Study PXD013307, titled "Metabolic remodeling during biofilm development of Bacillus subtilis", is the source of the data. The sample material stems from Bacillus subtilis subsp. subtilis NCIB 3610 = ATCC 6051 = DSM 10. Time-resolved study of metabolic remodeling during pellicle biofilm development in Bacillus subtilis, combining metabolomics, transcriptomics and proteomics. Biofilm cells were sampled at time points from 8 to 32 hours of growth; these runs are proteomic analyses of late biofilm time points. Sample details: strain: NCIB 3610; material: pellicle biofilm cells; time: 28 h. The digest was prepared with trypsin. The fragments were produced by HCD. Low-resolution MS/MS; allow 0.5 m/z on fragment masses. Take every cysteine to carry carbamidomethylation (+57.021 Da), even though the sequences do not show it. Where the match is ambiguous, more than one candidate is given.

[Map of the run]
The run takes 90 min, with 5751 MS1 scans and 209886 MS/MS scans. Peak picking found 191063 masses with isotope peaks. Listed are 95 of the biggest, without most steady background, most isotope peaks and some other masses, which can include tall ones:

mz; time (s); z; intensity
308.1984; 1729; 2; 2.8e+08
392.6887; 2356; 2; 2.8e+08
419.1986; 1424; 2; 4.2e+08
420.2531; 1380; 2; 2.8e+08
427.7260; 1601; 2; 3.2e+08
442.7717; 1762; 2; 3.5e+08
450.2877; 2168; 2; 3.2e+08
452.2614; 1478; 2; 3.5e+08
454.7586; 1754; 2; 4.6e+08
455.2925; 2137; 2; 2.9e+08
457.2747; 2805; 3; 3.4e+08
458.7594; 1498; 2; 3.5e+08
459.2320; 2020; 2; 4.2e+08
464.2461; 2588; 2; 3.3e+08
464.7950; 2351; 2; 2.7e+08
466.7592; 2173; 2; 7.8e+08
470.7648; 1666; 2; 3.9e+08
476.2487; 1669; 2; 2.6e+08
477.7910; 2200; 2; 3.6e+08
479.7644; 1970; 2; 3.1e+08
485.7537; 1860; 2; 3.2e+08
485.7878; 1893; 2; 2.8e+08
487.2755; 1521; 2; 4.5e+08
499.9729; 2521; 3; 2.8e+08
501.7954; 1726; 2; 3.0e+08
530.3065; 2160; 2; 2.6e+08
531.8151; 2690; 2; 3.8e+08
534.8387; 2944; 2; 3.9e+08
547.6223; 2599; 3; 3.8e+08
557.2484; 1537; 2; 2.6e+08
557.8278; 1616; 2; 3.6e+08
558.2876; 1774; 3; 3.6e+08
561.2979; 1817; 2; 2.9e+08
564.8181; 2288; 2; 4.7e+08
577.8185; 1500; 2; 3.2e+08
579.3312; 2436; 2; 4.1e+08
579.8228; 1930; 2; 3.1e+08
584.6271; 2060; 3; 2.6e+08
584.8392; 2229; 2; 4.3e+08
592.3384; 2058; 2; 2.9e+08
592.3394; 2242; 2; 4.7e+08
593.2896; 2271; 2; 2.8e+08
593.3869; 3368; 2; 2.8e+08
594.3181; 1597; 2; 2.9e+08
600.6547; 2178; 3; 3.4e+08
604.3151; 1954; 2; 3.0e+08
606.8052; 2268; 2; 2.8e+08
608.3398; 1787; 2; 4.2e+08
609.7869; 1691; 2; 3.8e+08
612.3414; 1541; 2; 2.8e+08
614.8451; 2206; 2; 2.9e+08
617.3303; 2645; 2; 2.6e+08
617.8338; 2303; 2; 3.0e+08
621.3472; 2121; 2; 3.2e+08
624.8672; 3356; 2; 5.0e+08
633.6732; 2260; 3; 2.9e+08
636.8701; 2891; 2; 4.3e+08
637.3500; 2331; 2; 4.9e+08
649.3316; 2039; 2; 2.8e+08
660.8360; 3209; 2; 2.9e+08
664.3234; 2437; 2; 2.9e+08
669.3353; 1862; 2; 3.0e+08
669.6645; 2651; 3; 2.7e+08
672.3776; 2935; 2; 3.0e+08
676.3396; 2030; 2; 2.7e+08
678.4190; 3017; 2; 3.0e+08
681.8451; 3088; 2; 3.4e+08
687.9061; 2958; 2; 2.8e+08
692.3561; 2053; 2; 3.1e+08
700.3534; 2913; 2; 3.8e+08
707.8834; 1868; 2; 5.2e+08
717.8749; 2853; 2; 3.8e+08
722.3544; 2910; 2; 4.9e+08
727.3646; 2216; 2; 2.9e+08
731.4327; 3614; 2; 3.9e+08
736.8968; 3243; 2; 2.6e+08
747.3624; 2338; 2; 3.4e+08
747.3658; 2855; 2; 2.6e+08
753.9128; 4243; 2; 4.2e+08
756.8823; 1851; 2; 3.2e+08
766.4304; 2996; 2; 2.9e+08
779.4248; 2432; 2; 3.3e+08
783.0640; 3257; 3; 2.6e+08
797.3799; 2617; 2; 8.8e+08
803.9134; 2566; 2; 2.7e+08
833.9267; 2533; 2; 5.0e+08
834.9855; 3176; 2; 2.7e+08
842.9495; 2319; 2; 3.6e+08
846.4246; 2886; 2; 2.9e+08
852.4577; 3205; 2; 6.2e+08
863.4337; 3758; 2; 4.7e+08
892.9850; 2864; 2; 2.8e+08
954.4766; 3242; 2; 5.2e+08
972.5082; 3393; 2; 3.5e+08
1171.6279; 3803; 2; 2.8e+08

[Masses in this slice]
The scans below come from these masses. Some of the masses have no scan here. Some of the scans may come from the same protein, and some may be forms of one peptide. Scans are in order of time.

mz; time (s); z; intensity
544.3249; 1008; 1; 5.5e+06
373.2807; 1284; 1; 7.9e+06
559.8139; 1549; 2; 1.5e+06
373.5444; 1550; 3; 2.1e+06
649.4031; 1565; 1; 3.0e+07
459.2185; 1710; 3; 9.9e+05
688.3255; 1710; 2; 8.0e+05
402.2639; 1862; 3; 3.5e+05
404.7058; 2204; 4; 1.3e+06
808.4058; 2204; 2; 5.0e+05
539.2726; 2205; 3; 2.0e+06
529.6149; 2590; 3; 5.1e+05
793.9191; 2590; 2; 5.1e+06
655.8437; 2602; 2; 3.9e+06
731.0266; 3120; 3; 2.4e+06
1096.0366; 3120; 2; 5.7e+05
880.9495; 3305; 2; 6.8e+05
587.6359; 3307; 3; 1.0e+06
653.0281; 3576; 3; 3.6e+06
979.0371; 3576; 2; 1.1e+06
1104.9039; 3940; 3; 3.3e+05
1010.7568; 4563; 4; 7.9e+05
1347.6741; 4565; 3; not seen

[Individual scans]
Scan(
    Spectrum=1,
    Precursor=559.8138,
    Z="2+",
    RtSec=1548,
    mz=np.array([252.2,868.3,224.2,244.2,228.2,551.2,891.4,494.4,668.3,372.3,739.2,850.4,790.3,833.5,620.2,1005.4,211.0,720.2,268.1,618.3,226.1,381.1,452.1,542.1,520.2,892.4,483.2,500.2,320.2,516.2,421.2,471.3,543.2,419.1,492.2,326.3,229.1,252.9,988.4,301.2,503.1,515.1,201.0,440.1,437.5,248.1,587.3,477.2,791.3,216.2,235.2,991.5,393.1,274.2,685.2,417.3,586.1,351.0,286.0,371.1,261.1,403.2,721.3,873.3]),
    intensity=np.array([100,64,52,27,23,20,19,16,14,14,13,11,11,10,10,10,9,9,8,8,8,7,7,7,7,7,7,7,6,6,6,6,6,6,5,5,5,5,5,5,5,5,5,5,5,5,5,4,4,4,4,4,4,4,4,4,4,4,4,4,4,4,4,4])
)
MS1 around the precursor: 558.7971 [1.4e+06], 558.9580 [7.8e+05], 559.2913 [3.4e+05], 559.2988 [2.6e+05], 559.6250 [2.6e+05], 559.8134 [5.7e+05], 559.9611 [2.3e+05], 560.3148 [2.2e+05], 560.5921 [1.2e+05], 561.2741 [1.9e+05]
Top hit: INTGDFVKPK (99%)
Source protein: 1-deoxy-D-xylulose-5-phosphate synthase (dxs, P54523)
Assigned peaks: {"211.0": "b(2)-17", "226.1": "y(2)-18", "228.2": "b(2)", "244.2": "y(2)", "301.2": "a(3)", "372.3": "y(3)", "471.3": "y(4)", "483.2": "b(5)-18", "494.4": "y(9)-18^2", "618.3": "y(5)", "620.2": "a(6)", "790.3": "y(7)", "791.3": "y(7) 13C", "891.4": "y(8)", "892.4": "y(8) 13C", "988.4": "y(9)-17", "1005.4": "y(9)"}

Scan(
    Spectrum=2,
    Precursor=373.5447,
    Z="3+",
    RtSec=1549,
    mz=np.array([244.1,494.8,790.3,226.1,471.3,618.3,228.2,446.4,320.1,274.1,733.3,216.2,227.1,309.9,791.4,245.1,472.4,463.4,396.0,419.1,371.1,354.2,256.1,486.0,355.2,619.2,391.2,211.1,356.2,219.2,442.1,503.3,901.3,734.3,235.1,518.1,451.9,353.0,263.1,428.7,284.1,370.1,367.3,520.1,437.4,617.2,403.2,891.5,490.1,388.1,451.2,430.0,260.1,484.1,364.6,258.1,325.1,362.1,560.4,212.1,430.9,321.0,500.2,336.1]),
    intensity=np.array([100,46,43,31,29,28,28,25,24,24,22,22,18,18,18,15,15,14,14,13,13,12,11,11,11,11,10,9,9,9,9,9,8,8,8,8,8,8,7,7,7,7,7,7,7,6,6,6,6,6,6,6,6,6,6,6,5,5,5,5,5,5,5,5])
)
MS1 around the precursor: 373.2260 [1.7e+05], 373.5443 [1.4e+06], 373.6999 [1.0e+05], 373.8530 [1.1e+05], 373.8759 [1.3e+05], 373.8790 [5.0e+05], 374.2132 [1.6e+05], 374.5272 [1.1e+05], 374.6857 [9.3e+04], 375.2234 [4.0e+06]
Same neutral mass as scan 1, in a different charge state and at about the same time. Recurring here: that scan's b(2), y(2), y(4), y(5), y(7) and y(8).
Top hit: INTGDFVKPK (99%)
Source protein: 1-deoxy-D-xylulose-5-phosphate synthase (dxs, P54523)
Assigned peaks: {"211.1": "b(2)-17", "226.1": "y(2)-18", "228.2": "b(2)", "244.1": "y(2)", "309.9": "y(5)^2", "354.2": "y(3)-18", "367.3": "y(6)^2", "396.0": "y(7)^2", "446.4": "y(8)^2", "471.3": "y(4)", "503.3": "y(9)^2", "618.3": "y(5)", "619.2": "y(5) 13C", "733.3": "y(6)", "734.3": "y(6) 13C", "790.3": "y(7)", "791.4": "y(7) 13C", "891.5": "y(8)"}

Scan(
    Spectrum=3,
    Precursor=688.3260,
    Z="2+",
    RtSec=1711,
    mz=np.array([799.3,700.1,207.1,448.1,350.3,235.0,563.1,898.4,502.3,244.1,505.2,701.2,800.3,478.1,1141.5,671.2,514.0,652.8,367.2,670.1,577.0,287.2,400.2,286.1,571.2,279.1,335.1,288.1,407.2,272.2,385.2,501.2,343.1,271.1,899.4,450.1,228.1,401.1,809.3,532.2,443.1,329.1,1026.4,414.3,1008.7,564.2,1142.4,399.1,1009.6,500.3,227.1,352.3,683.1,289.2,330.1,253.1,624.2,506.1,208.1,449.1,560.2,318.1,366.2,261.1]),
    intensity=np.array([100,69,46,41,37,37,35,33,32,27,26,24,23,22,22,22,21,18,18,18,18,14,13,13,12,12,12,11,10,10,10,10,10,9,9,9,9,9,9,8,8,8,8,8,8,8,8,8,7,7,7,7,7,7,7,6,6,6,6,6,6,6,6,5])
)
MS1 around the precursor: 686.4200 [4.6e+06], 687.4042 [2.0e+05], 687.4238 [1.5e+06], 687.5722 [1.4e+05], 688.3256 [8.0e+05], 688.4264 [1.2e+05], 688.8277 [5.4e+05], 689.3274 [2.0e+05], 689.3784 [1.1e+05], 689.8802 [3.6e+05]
Top hit: AYDQVVHDICR (99%)
Source protein: 1-deoxy-D-xylulose-5-phosphate synthase (dxs, P54523)
Assigned peaks: {"207.1": "a(2)", "235.0": "b(2)", "318.1": "y(2)-17", "335.1": "y(2)", "400.2": "y(6)^2", "407.2": "b(7)^2", "448.1": "y(3)", "449.1": "y(3) 13C", "450.1": "a(4)", "478.1": "b(4)", "560.2": "b(5)-17", "563.1": "y(4)", "564.2": "y(4) 13C", "571.2": "y(9)^2", "577.0": "b(5)", "652.8": "y(10)^2", "700.1": "y(5)", "701.2": "y(5) 13C", "799.3": "y(6)", "800.3": "y(6) 13C", "898.4": "y(7)", "899.4": "y(7) 13C", "1026.4": "y(8)", "1141.5": "y(9)", "1142.4": "y(9) 13C"}

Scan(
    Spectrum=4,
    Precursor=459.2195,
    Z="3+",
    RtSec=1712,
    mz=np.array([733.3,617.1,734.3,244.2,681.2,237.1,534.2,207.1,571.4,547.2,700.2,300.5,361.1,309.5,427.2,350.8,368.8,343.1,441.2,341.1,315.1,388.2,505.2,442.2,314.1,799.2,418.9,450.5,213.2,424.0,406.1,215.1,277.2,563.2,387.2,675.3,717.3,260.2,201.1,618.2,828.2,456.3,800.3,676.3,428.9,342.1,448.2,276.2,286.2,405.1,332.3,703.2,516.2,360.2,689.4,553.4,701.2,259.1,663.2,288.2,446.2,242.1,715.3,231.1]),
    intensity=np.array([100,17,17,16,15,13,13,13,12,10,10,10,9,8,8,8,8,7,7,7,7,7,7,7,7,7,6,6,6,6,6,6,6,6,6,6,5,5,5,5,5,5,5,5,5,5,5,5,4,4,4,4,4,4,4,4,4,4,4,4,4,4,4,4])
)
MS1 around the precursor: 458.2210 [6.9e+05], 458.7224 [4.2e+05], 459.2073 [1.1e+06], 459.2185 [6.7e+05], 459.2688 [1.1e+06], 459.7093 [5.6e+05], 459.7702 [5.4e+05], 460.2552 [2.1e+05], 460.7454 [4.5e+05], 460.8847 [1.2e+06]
Same neutral mass as scan 3, at another charge and at about the same time. Shared peaks include that scan's y(3), y(4), y(5) and y(9)^2.
Top hit: AYDQVVHDICR (90%)
Source protein: 1-deoxy-D-xylulose-5-phosphate synthase (dxs, P54523)
Assigned peaks: {"207.1": "a(2)", "300.5": "y(7)^3", "448.2": "y(3)", "563.2": "y(4)", "571.4": "y(9)^2", "700.2": "y(5)", "701.2": "y(5) 13C"}

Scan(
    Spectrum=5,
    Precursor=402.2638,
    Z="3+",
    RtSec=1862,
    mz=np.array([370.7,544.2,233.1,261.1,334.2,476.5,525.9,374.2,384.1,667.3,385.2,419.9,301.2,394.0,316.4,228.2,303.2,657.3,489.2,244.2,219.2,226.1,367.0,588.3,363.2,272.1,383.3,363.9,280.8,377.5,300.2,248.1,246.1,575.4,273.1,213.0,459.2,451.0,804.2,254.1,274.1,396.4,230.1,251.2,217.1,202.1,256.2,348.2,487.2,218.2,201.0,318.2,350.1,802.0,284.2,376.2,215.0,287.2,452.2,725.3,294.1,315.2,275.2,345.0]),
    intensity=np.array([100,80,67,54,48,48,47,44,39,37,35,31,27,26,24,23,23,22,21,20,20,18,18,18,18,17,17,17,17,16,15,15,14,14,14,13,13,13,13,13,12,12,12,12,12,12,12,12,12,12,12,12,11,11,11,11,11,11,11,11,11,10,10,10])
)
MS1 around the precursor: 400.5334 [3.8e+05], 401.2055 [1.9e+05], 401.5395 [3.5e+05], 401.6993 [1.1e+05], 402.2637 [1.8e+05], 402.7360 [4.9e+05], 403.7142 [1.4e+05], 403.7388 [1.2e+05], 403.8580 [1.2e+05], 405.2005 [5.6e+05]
Top hit: GPVLLHVITKK (99%)
Source protein: 1-deoxy-D-xylulose-5-phosphate synthase (dxs, P54523)
Assigned peaks: {"226.1": "a(3)", "254.1": "b(3)", "363.2": "y(6)^2", "367.0": "b(4)", "376.2": "y(3)", "396.4": "p-18^3", "419.9": "y(7)^2", "476.5": "y(8)^2", "489.2": "y(4)", "525.9": "y(9)^2", "588.3": "y(5)", "725.3": "y(6)"}

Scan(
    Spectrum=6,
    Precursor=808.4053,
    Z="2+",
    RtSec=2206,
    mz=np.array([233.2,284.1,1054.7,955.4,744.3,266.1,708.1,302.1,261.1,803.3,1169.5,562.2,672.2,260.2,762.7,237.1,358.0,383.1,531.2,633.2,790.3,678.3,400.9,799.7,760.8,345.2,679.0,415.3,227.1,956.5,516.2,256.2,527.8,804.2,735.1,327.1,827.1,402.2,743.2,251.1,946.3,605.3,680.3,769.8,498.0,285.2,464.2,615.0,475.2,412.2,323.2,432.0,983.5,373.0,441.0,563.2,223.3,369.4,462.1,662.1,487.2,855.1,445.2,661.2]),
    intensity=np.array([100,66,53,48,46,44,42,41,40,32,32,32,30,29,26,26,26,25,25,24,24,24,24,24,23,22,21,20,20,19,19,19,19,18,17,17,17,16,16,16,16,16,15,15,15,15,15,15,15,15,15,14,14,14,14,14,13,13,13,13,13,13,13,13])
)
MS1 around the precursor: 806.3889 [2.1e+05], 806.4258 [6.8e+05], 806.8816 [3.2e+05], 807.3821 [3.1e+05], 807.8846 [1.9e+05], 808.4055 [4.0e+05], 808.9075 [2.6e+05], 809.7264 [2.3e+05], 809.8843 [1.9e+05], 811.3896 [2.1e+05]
Top hit: FLWDVGHQSYVHK (99%)
Source protein: 1-deoxy-D-xylulose-5-phosphate synthase (dxs, P54523)
Assigned peaks: {"233.2": "a(2)", "261.1": "b(2)", "266.1": "y(2)-18", "284.1": "y(2)", "383.1": "y(3)", "527.8": "y(9)^2", "562.2": "b(4)", "563.2": "b(4) 13C", "633.2": "y(5)", "661.2": "b(5)", "678.3": "y(11)^2", "744.3": "y(6)-17", "955.4": "y(8)", "956.5": "y(8) 13C", "983.5": "b(8)", "1169.5": "y(10)"}

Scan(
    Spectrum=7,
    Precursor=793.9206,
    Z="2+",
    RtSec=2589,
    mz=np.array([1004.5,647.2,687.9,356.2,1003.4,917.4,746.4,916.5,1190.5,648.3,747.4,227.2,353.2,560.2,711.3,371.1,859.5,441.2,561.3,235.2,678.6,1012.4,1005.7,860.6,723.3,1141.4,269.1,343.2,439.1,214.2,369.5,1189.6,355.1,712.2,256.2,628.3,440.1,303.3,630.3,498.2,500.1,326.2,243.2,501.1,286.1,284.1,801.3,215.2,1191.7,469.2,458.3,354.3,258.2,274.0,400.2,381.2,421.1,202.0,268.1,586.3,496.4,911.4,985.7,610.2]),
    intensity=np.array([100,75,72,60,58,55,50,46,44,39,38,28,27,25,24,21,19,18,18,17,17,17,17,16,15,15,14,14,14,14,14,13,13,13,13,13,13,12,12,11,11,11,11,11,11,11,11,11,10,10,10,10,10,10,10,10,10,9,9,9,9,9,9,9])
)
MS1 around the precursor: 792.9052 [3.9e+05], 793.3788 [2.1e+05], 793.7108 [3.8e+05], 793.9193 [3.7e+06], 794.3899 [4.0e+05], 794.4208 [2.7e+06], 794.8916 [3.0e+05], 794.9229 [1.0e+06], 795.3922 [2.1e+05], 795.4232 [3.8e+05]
Top hit: AAAPSWSGLVSGTVQR (99%)
Source protein: 1-deoxy-D-xylulose-5-phosphate synthase (dxs, P54523)
Assigned peaks: {"303.3": "y(2)", "560.2": "y(5)", "647.2": "y(6)", "648.3": "y(6) 13C", "687.9": "y(13)^2", "746.4": "y(7)", "859.5": "y(8)", "916.5": "y(9)", "1003.4": "y(10)", "1189.6": "y(11)"}

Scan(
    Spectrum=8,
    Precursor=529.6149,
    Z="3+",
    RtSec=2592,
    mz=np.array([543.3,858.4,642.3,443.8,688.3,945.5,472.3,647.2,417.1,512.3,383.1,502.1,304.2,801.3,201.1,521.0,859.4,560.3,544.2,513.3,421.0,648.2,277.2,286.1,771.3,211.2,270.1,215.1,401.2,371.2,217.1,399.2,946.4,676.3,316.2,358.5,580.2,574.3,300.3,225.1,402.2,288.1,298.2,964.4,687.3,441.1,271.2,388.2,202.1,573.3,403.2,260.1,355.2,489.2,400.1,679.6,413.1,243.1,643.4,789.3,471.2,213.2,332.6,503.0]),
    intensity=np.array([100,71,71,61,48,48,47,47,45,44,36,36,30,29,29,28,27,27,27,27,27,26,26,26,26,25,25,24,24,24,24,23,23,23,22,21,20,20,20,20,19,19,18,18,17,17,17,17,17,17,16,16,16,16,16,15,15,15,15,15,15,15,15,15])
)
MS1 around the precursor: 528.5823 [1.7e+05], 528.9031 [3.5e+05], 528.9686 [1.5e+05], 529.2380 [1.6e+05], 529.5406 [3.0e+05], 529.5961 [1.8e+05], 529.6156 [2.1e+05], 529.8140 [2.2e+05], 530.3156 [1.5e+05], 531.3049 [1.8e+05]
Top hit: AAAPSWSGLVSGTVQR (90%)
Source protein: 1-deoxy-D-xylulose-5-phosphate synthase (dxs, P54523)
Assigned peaks: {"286.1": "y(2)-17", "502.1": "y(10)^2", "543.3": "b(12)^2 or y(5)-17", "560.3": "y(5)", "647.2": "y(6)", "648.2": "y(6) 13C", "687.3": "y(13)^2"}

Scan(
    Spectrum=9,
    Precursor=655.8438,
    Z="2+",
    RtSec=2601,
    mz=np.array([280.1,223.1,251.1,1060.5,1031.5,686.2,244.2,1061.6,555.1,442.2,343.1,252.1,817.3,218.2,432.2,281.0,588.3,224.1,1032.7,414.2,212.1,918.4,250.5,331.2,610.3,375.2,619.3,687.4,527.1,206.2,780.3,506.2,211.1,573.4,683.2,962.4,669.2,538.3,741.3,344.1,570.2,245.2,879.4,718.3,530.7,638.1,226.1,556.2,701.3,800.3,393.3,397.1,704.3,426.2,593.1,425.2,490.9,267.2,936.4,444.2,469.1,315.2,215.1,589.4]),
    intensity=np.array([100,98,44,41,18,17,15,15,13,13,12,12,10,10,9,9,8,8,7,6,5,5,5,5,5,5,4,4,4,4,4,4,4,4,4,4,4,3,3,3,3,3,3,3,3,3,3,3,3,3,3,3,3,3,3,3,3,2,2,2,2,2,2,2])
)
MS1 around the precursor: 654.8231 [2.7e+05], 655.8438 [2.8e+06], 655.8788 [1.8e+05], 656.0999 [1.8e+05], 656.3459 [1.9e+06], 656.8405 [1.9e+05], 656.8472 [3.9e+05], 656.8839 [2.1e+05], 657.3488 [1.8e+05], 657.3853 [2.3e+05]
Top hit: HIPNMVLMMPK (99%)
Source protein: 1-deoxy-D-xylulose-5-phosphate synthase (dxs, P54523)
Assigned peaks: {"223.1": "a(2)", "226.1": "y(2)-18", "244.2": "y(2)", "251.1": "b(2)", "375.2": "y(3)", "444.2": "b(4)-18", "506.2": "y(4)", "593.1": "b(5)", "619.3": "y(5)", "718.3": "y(6)", "918.4": "b(8)-18", "936.4": "b(8)", "1060.5": "y(9)", "1061.6": "y(9) 13C"}

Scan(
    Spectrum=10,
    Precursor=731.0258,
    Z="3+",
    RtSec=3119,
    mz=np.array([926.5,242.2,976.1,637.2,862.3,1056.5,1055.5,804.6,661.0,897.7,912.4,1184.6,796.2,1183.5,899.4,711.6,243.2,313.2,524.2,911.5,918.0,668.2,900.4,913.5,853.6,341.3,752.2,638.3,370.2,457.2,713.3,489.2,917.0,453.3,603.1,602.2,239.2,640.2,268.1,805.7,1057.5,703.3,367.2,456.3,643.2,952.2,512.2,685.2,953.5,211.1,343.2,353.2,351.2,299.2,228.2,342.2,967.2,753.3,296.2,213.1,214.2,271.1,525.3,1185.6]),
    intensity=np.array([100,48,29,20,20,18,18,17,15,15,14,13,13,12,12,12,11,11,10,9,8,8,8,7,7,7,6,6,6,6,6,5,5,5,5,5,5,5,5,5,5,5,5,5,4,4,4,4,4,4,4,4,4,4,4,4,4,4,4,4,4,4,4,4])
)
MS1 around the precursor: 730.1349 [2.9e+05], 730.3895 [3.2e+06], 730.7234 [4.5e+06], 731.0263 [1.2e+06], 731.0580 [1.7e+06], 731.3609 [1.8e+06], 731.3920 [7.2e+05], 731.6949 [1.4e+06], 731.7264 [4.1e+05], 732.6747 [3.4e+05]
Top hit: AGLVGADGETHQGVFDIAFMR (99%)
Source protein: 1-deoxy-D-xylulose-5-phosphate synthase (dxs, P54523)
Assigned peaks: {"242.2": "b(3)", "313.2": "a(4)", "341.3": "b(4)", "370.2": "a(5)", "453.3": "y(3)", "524.2": "y(4)", "525.3": "y(4) 13C", "637.2": "y(5)", "638.3": "y(5) 13C", "661.0": "y(11)^2", "711.6": "y(12)^2 or b(15)-18^2", "804.6": "y(14)^2", "862.3": "y(15)^2", "897.7": "y(16)^2", "899.4": "y(7)", "900.4": "y(7) 13C", "1055.5": "y(9)", "1183.5": "y(10)"}

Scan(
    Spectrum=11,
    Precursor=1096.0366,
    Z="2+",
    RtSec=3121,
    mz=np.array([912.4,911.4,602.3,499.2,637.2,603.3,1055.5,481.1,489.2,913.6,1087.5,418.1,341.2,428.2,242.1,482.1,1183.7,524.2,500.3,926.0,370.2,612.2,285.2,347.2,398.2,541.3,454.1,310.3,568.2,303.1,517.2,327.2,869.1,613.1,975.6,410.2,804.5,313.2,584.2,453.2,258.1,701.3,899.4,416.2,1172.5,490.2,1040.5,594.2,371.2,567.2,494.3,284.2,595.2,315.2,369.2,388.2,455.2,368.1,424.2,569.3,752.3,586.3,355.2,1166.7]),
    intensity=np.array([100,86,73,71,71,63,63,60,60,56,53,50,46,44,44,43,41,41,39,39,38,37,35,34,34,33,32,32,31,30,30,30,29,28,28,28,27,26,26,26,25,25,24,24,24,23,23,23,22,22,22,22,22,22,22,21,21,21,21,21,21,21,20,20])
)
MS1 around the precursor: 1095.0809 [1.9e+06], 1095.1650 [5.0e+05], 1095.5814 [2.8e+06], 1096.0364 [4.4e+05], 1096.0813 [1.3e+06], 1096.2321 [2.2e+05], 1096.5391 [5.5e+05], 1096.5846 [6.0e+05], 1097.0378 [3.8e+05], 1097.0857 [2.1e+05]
Same neutral mass as scan 10, at another charge and at about the same time. The peaks in common include scan 10's b(4), y(3), y(4), y(5), y(7), y(9), y(10) and y(14)^2.
Top hit: AGLVGADGETHQGVFDIAFMR (99%)
Source protein: 1-deoxy-D-xylulose-5-phosphate synthase (dxs, P54523)
Assigned peaks: {"242.1": "b(3)", "313.2": "a(4)", "341.2": "b(4)", "370.2": "a(5)", "398.2": "b(5)", "453.2": "y(3)", "524.2": "y(4)", "567.2": "b(7)-17", "584.2": "b(7)", "637.2": "y(5)", "752.3": "b(9)-18 or y(6)", "804.5": "y(14)^2", "899.4": "y(7)", "926.0": "y(17)^2", "975.6": "y(18)^2", "1055.5": "y(9)", "1183.7": "y(10)"}

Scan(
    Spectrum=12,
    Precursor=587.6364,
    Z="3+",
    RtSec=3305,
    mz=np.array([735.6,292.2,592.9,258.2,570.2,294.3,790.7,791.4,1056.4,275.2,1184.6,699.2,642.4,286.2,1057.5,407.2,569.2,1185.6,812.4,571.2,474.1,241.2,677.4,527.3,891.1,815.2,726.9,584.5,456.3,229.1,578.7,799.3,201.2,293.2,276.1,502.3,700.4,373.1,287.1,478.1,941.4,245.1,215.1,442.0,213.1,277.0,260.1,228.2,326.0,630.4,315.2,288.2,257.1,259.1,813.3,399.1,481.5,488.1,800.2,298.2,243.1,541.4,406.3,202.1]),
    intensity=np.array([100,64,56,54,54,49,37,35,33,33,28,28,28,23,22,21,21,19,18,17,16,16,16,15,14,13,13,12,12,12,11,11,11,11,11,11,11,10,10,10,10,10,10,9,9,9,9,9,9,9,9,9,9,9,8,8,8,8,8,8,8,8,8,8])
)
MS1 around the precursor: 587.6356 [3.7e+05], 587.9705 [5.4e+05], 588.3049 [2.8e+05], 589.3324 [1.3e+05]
Top hit: YQWVKDELEYLFK (99%)
Source protein: 1-deoxy-D-xylulose-5-phosphate synthase (dxs, P54523)
Assigned peaks: {"292.2": "b(2)", "294.3": "y(2)", "407.2": "y(3)", "478.1": "b(3)", "570.2": "y(4)", "571.2": "y(4) 13C", "592.9": "y(9)^2", "642.4": "y(10)^2", "699.2": "y(5)", "700.4": "y(5) 13C", "735.6": "y(11)^2", "812.4": "y(6)", "813.3": "y(6) 13C", "941.4": "y(7)", "1056.4": "y(8)", "1057.5": "y(8) 13C", "1184.6": "y(9)", "1185.6": "y(9) 13C"}

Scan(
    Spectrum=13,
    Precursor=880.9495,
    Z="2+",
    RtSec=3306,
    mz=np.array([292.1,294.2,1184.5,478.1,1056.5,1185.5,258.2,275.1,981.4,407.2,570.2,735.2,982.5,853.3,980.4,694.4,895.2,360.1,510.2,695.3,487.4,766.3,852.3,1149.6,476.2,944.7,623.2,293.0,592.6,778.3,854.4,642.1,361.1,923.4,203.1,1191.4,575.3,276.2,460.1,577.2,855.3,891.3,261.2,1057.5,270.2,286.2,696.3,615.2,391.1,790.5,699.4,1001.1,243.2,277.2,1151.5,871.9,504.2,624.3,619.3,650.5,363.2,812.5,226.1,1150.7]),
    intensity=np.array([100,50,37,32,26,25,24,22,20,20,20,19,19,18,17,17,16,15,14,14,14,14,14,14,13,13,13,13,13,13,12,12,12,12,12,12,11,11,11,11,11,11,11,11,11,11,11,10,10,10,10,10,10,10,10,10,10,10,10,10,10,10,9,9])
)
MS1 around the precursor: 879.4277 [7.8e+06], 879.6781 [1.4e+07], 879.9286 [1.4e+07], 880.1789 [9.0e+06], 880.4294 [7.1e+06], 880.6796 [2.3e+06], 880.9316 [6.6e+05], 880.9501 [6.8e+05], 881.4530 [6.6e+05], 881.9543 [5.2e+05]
The same neutral mass as scan 12, in a different charge state and at about the same time. Shared peaks include scan 12's b(3), y(2), y(3), y(4), y(5), y(6), y(8) and y(9).
Top hit: YQWVKDELEYLFK (99%)
Source protein: 1-deoxy-D-xylulose-5-phosphate synthase (dxs, P54523)
Assigned peaks: {"275.1": "b(2)-17", "292.1": "b(2)", "294.2": "y(2)", "407.2": "y(3)", "460.1": "b(3)-18", "478.1": "b(3)", "570.2": "y(4)", "577.2": "b(4)", "699.4": "y(5)", "812.5": "y(6)", "871.9": "p-18^2", "923.4": "y(7)-18", "1056.5": "y(8)", "1057.5": "y(8) 13C", "1184.5": "y(9)", "1185.5": "y(9) 13C"}

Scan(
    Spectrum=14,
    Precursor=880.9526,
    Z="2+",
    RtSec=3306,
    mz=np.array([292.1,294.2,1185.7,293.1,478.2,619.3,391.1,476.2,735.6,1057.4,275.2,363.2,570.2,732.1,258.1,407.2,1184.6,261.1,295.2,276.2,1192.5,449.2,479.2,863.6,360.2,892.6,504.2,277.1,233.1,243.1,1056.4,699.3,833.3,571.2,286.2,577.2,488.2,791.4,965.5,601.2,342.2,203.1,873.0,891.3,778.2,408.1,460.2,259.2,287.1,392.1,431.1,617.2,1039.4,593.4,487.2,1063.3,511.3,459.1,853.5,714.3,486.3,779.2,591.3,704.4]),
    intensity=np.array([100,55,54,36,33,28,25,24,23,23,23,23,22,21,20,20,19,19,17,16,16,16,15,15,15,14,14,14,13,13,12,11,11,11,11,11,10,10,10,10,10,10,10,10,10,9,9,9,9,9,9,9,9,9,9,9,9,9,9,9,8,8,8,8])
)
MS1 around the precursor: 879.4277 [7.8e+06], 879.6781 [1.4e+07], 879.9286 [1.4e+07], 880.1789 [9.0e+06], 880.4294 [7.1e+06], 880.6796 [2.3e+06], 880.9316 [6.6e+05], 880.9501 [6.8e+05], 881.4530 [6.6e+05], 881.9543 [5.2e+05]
The same neutral mass as scan 12, at another charge and at about the same time. Shared peaks include that scan's b(3), y(2), y(3), y(4), y(5), y(8), y(9) and y(11)^2.
Top hit: YQWVKDELEYLFK (99%)
Source protein: 1-deoxy-D-xylulose-5-phosphate synthase (dxs, P54523)
Assigned peaks: {"292.1": "b(2)", "294.2": "y(2)", "407.2": "y(3)", "460.2": "b(3)-18", "478.2": "b(3)", "570.2": "y(4)", "571.2": "y(4) 13C", "577.2": "b(4)", "699.3": "y(5)", "735.6": "y(11)^2", "1039.4": "y(8)-17", "1056.4": "y(8)", "1184.6": "y(9)"}

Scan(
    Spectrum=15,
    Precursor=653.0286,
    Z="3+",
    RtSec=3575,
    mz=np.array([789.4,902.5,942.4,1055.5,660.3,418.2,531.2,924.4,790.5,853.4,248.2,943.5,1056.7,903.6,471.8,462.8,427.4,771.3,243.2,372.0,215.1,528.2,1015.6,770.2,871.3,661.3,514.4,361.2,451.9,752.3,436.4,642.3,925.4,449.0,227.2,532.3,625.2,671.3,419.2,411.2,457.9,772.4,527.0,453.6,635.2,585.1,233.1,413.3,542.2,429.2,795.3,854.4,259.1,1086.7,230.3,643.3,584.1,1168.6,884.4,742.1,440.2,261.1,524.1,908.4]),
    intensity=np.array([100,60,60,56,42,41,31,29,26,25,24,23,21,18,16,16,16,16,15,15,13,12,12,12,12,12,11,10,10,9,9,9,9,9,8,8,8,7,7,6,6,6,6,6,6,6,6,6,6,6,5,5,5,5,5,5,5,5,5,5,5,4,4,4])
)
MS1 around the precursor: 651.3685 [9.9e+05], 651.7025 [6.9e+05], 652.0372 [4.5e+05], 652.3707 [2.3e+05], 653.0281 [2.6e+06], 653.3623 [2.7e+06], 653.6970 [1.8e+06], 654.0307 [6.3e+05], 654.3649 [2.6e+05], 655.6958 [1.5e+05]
Top hit: FIEHGSVTALLEEIGLTK (99%)
Source protein: 1-deoxy-D-xylulose-5-phosphate synthase (dxs, P54523)
Assigned peaks: {"233.1": "a(2)", "243.2": "b(2)-18", "248.2": "y(2)", "261.1": "b(2)", "361.2": "y(3)", "418.2": "y(4)", "419.2": "y(4) 13C", "436.4": "b(8)^2", "451.9": "y(8)^2", "462.8": "b(9)-18^2", "471.8": "b(9)^2", "528.2": "b(10)^2", "531.2": "y(5)", "532.3": "y(5) 13C", "584.1": "b(5)", "642.3": "y(6)-18", "660.3": "y(6)", "661.3": "y(6) 13C", "671.3": "b(6)", "752.3": "b(7)-18", "770.2": "b(7) or b(14)^2", "789.4": "y(7)", "790.5": "y(7) 13C", "853.4": "b(8)-18", "854.4": "b(8)-18 13C", "871.3": "b(8)", "884.4": "y(8)-18", "902.5": "y(8)", "903.6": "y(8) 13C", "924.4": "b(9)-18", "925.4": "b(9)-18 13C", "942.4": "b(9)", "943.5": "b(9) 13C", "1015.6": "y(9)", "1055.5": "b(10)", "1056.7": "b(10) 13C", "1086.7": "y(10)", "1168.6": "b(11)"}

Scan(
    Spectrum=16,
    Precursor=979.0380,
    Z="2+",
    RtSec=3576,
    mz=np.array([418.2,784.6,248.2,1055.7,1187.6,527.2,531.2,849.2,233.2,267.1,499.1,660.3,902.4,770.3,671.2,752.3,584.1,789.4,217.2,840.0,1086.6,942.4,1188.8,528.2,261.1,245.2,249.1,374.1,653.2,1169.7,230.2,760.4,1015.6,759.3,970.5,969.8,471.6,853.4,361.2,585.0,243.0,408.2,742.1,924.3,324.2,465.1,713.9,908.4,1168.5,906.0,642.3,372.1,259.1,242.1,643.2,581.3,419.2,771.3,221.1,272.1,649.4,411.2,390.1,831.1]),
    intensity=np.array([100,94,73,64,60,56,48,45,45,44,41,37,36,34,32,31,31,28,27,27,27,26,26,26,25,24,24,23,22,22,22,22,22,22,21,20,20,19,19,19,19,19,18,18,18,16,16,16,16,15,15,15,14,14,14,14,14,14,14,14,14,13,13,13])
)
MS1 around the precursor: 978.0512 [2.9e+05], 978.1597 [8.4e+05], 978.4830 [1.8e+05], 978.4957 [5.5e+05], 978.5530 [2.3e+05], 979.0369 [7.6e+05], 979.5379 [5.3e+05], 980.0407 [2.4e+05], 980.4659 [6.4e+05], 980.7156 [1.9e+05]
The same neutral mass as scan 15, in a different charge state and at about the same time. Shared peaks include scan 15's y(3), y(4), y(5), y(6), y(7), y(8), y(9) and y(10).
Top hit: FIEHGSVTALLEEIGLTK (99%)
Source protein: 1-deoxy-D-xylulose-5-phosphate synthase (dxs, P54523)
Assigned peaks: {"233.2": "a(2)", "243.0": "b(2)-18", "248.2": "y(2)", "261.1": "b(2)", "361.2": "y(3)", "372.1": "b(3)-18", "390.1": "b(3)", "418.2": "y(4)", "419.2": "y(4) 13C", "527.2": "b(4)", "528.2": "b(4) 13C", "531.2": "y(5)", "584.1": "b(5)", "642.3": "y(6)-18", "653.2": "b(6)-18", "660.3": "y(6)", "671.2": "b(6)", "752.3": "b(7)-18", "770.3": "b(7)", "784.6": "y(15)^2", "789.4": "y(7)", "849.2": "y(16)^2", "853.4": "b(8)-18", "902.4": "y(8)", "924.3": "b(9)-18", "942.4": "b(9)", "1015.6": "y(9)", "1086.6": "y(10)", "1168.5": "b(11)", "1187.6": "y(11)", "1188.8": "y(11) 13C"}

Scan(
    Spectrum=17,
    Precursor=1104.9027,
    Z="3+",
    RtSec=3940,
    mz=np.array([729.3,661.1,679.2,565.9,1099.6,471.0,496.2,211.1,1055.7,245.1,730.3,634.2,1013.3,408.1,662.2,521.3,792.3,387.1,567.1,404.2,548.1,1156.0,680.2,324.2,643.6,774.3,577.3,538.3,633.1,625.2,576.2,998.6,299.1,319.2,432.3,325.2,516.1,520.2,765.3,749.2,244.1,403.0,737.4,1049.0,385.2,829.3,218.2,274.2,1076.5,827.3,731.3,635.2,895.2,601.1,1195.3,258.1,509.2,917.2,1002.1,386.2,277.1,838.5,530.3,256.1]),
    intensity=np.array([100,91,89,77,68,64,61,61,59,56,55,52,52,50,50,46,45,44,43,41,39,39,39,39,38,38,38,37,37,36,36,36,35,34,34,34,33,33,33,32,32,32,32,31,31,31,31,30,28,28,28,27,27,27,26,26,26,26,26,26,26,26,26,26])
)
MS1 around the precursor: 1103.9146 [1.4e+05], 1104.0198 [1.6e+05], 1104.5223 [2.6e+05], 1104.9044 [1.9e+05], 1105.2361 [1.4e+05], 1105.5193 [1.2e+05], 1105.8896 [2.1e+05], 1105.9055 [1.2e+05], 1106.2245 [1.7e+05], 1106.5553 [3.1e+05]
Top hit: GTDEYIIPIIGDGALTGGMALEALNHIGDEKK as its M+1 isotope (50%); GTDEYIIPIIGDGALTGGMALEALN[Deamidated]HIGDEKK (40%)
The extra dalton could be deamidation or an isotope peak.
Source protein: 1-deoxy-D-xylulose-5-phosphate synthase (dxs, P54523)
Assigned peaks, assuming the first: {"256.1": "b(3)-18", "258.1": "y(2)-17", "274.2": "b(3)", "403.0": "b(4)", "404.2": "y(3)", "576.2": "y(5)", "633.1": "y(18)^3", "679.2": "b(6)", "680.2": "b(6) 13C", "792.3": "b(7)", "1013.3": "y(20)^2", "1156.0": "y(23)^2"}

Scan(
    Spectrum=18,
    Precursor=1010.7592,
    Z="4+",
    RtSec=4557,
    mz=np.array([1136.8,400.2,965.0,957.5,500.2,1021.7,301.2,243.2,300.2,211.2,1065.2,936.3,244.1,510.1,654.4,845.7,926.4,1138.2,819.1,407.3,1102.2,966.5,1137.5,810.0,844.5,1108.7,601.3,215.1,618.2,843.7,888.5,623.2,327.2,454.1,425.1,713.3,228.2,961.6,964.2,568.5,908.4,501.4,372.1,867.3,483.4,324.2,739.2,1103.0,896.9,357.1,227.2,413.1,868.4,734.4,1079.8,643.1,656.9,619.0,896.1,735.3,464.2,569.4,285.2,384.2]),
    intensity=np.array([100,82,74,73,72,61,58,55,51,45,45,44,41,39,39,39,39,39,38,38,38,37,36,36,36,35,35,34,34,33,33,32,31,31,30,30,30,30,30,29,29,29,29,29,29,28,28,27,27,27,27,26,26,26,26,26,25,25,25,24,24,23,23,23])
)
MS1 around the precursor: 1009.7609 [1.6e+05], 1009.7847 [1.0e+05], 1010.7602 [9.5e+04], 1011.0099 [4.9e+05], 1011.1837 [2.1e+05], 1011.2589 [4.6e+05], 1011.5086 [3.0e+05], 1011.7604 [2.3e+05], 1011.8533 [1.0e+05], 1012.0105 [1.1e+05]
Top hit: EGLPILTIEEAVLEGGFGSSILEFAHDQGEYHTPIDR (90%)
Source protein: 1-deoxy-D-xylulose-5-phosphate synthase (dxs, P54523)
Assigned peaks: {"300.2": "b(3)", "500.2": "y(4)", "501.4": "y(4) 13C", "510.1": "b(5)", "601.3": "y(5)", "623.2": "b(6)", "734.4": "y(12)^2", "739.2": "y(19)^3", "957.5": "b(19)^2", "966.5": "b(9)", "1136.8": "y(20)^2"}

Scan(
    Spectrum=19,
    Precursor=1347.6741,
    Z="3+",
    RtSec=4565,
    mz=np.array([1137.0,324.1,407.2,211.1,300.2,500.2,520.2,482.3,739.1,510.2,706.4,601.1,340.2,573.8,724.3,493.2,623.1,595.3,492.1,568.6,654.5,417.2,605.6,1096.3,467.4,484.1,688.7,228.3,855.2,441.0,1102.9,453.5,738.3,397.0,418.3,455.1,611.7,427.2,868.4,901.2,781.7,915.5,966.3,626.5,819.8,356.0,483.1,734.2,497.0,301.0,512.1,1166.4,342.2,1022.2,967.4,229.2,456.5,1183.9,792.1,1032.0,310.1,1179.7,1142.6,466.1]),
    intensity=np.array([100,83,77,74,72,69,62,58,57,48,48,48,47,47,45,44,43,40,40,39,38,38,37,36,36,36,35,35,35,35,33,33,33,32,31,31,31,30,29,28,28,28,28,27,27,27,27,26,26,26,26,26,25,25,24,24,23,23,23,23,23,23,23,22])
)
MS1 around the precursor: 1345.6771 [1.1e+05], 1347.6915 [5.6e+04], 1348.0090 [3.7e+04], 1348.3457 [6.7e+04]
Top hit: EGLPILTIEEAVLEGGFGSSILEFAHDQGEYHTPIDR as its M+1 isotope (90%)
Source protein: 1-deoxy-D-xylulose-5-phosphate synthase (dxs, P54523)
Assigned peaks: {"300.2": "b(3)", "397.0": "b(4)", "500.2": "y(4)", "510.2": "b(5)", "601.1": "y(5)", "623.1": "b(6)", "724.3": "b(7)", "734.2": "y(12)^2", "738.3": "y(6)", "739.1": "y(19)^3", "901.2": "y(7)", "966.3": "b(9)", "1166.4": "b(11)"}

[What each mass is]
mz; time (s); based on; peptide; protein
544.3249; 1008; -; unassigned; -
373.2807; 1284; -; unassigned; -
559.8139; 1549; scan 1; INTGDFVKPK; dxs
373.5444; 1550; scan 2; INTGDFVKPK; dxs
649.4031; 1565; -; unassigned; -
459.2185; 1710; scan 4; AYDQVVHDICR; dxs
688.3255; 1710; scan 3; AYDQVVHDICR; dxs
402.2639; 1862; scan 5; GPVLLHVITKK; dxs
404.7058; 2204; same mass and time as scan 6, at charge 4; FLWDVGHQSYVHK; dxs
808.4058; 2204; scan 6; FLWDVGHQSYVHK; dxs
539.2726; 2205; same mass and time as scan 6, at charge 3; FLWDVGHQSYVHK; dxs
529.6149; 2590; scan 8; AAAPSWSGLVSGTVQR; dxs
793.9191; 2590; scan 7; AAAPSWSGLVSGTVQR; dxs
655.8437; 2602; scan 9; HIPNMVLMMPK; dxs
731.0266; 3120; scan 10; AGLVGADGETHQGVFDIAFMR; dxs
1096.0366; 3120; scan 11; AGLVGADGETHQGVFDIAFMR; dxs
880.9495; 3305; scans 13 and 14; YQWVKDELEYLFK; dxs
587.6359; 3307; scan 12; YQWVKDELEYLFK; dxs
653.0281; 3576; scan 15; FIEHGSVTALLEEIGLTK; dxs
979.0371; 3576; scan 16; FIEHGSVTALLEEIGLTK; dxs
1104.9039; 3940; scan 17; GTDEYIIPIIGDGALTGGMALEALNHIGDEKK as its M+1 isotope (uncertain); dxs
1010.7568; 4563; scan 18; EGLPILTIEEAVLEGGFGSSILEFAHDQGEYHTPIDR; dxs
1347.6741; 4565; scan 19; EGLPILTIEEAVLEGGFGSSILEFAHDQGEYHTPIDR as its M+1 isotope; dxs

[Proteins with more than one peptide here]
- Scans 1, 2, 3, 4, 5, 6, 7, 8, 9, 10, 11, 12, 13, 14, 15, 16, 17, 18 and 19: 11 peptides of 1-deoxy-D-xylulose-5-phosphate synthase (dxs, P54523). These scans cover residues 66-78, 133-164, 197-209, 270-280, 303-328, 396-406, 418-449, 552-588 and 595-612 of its 633 residues.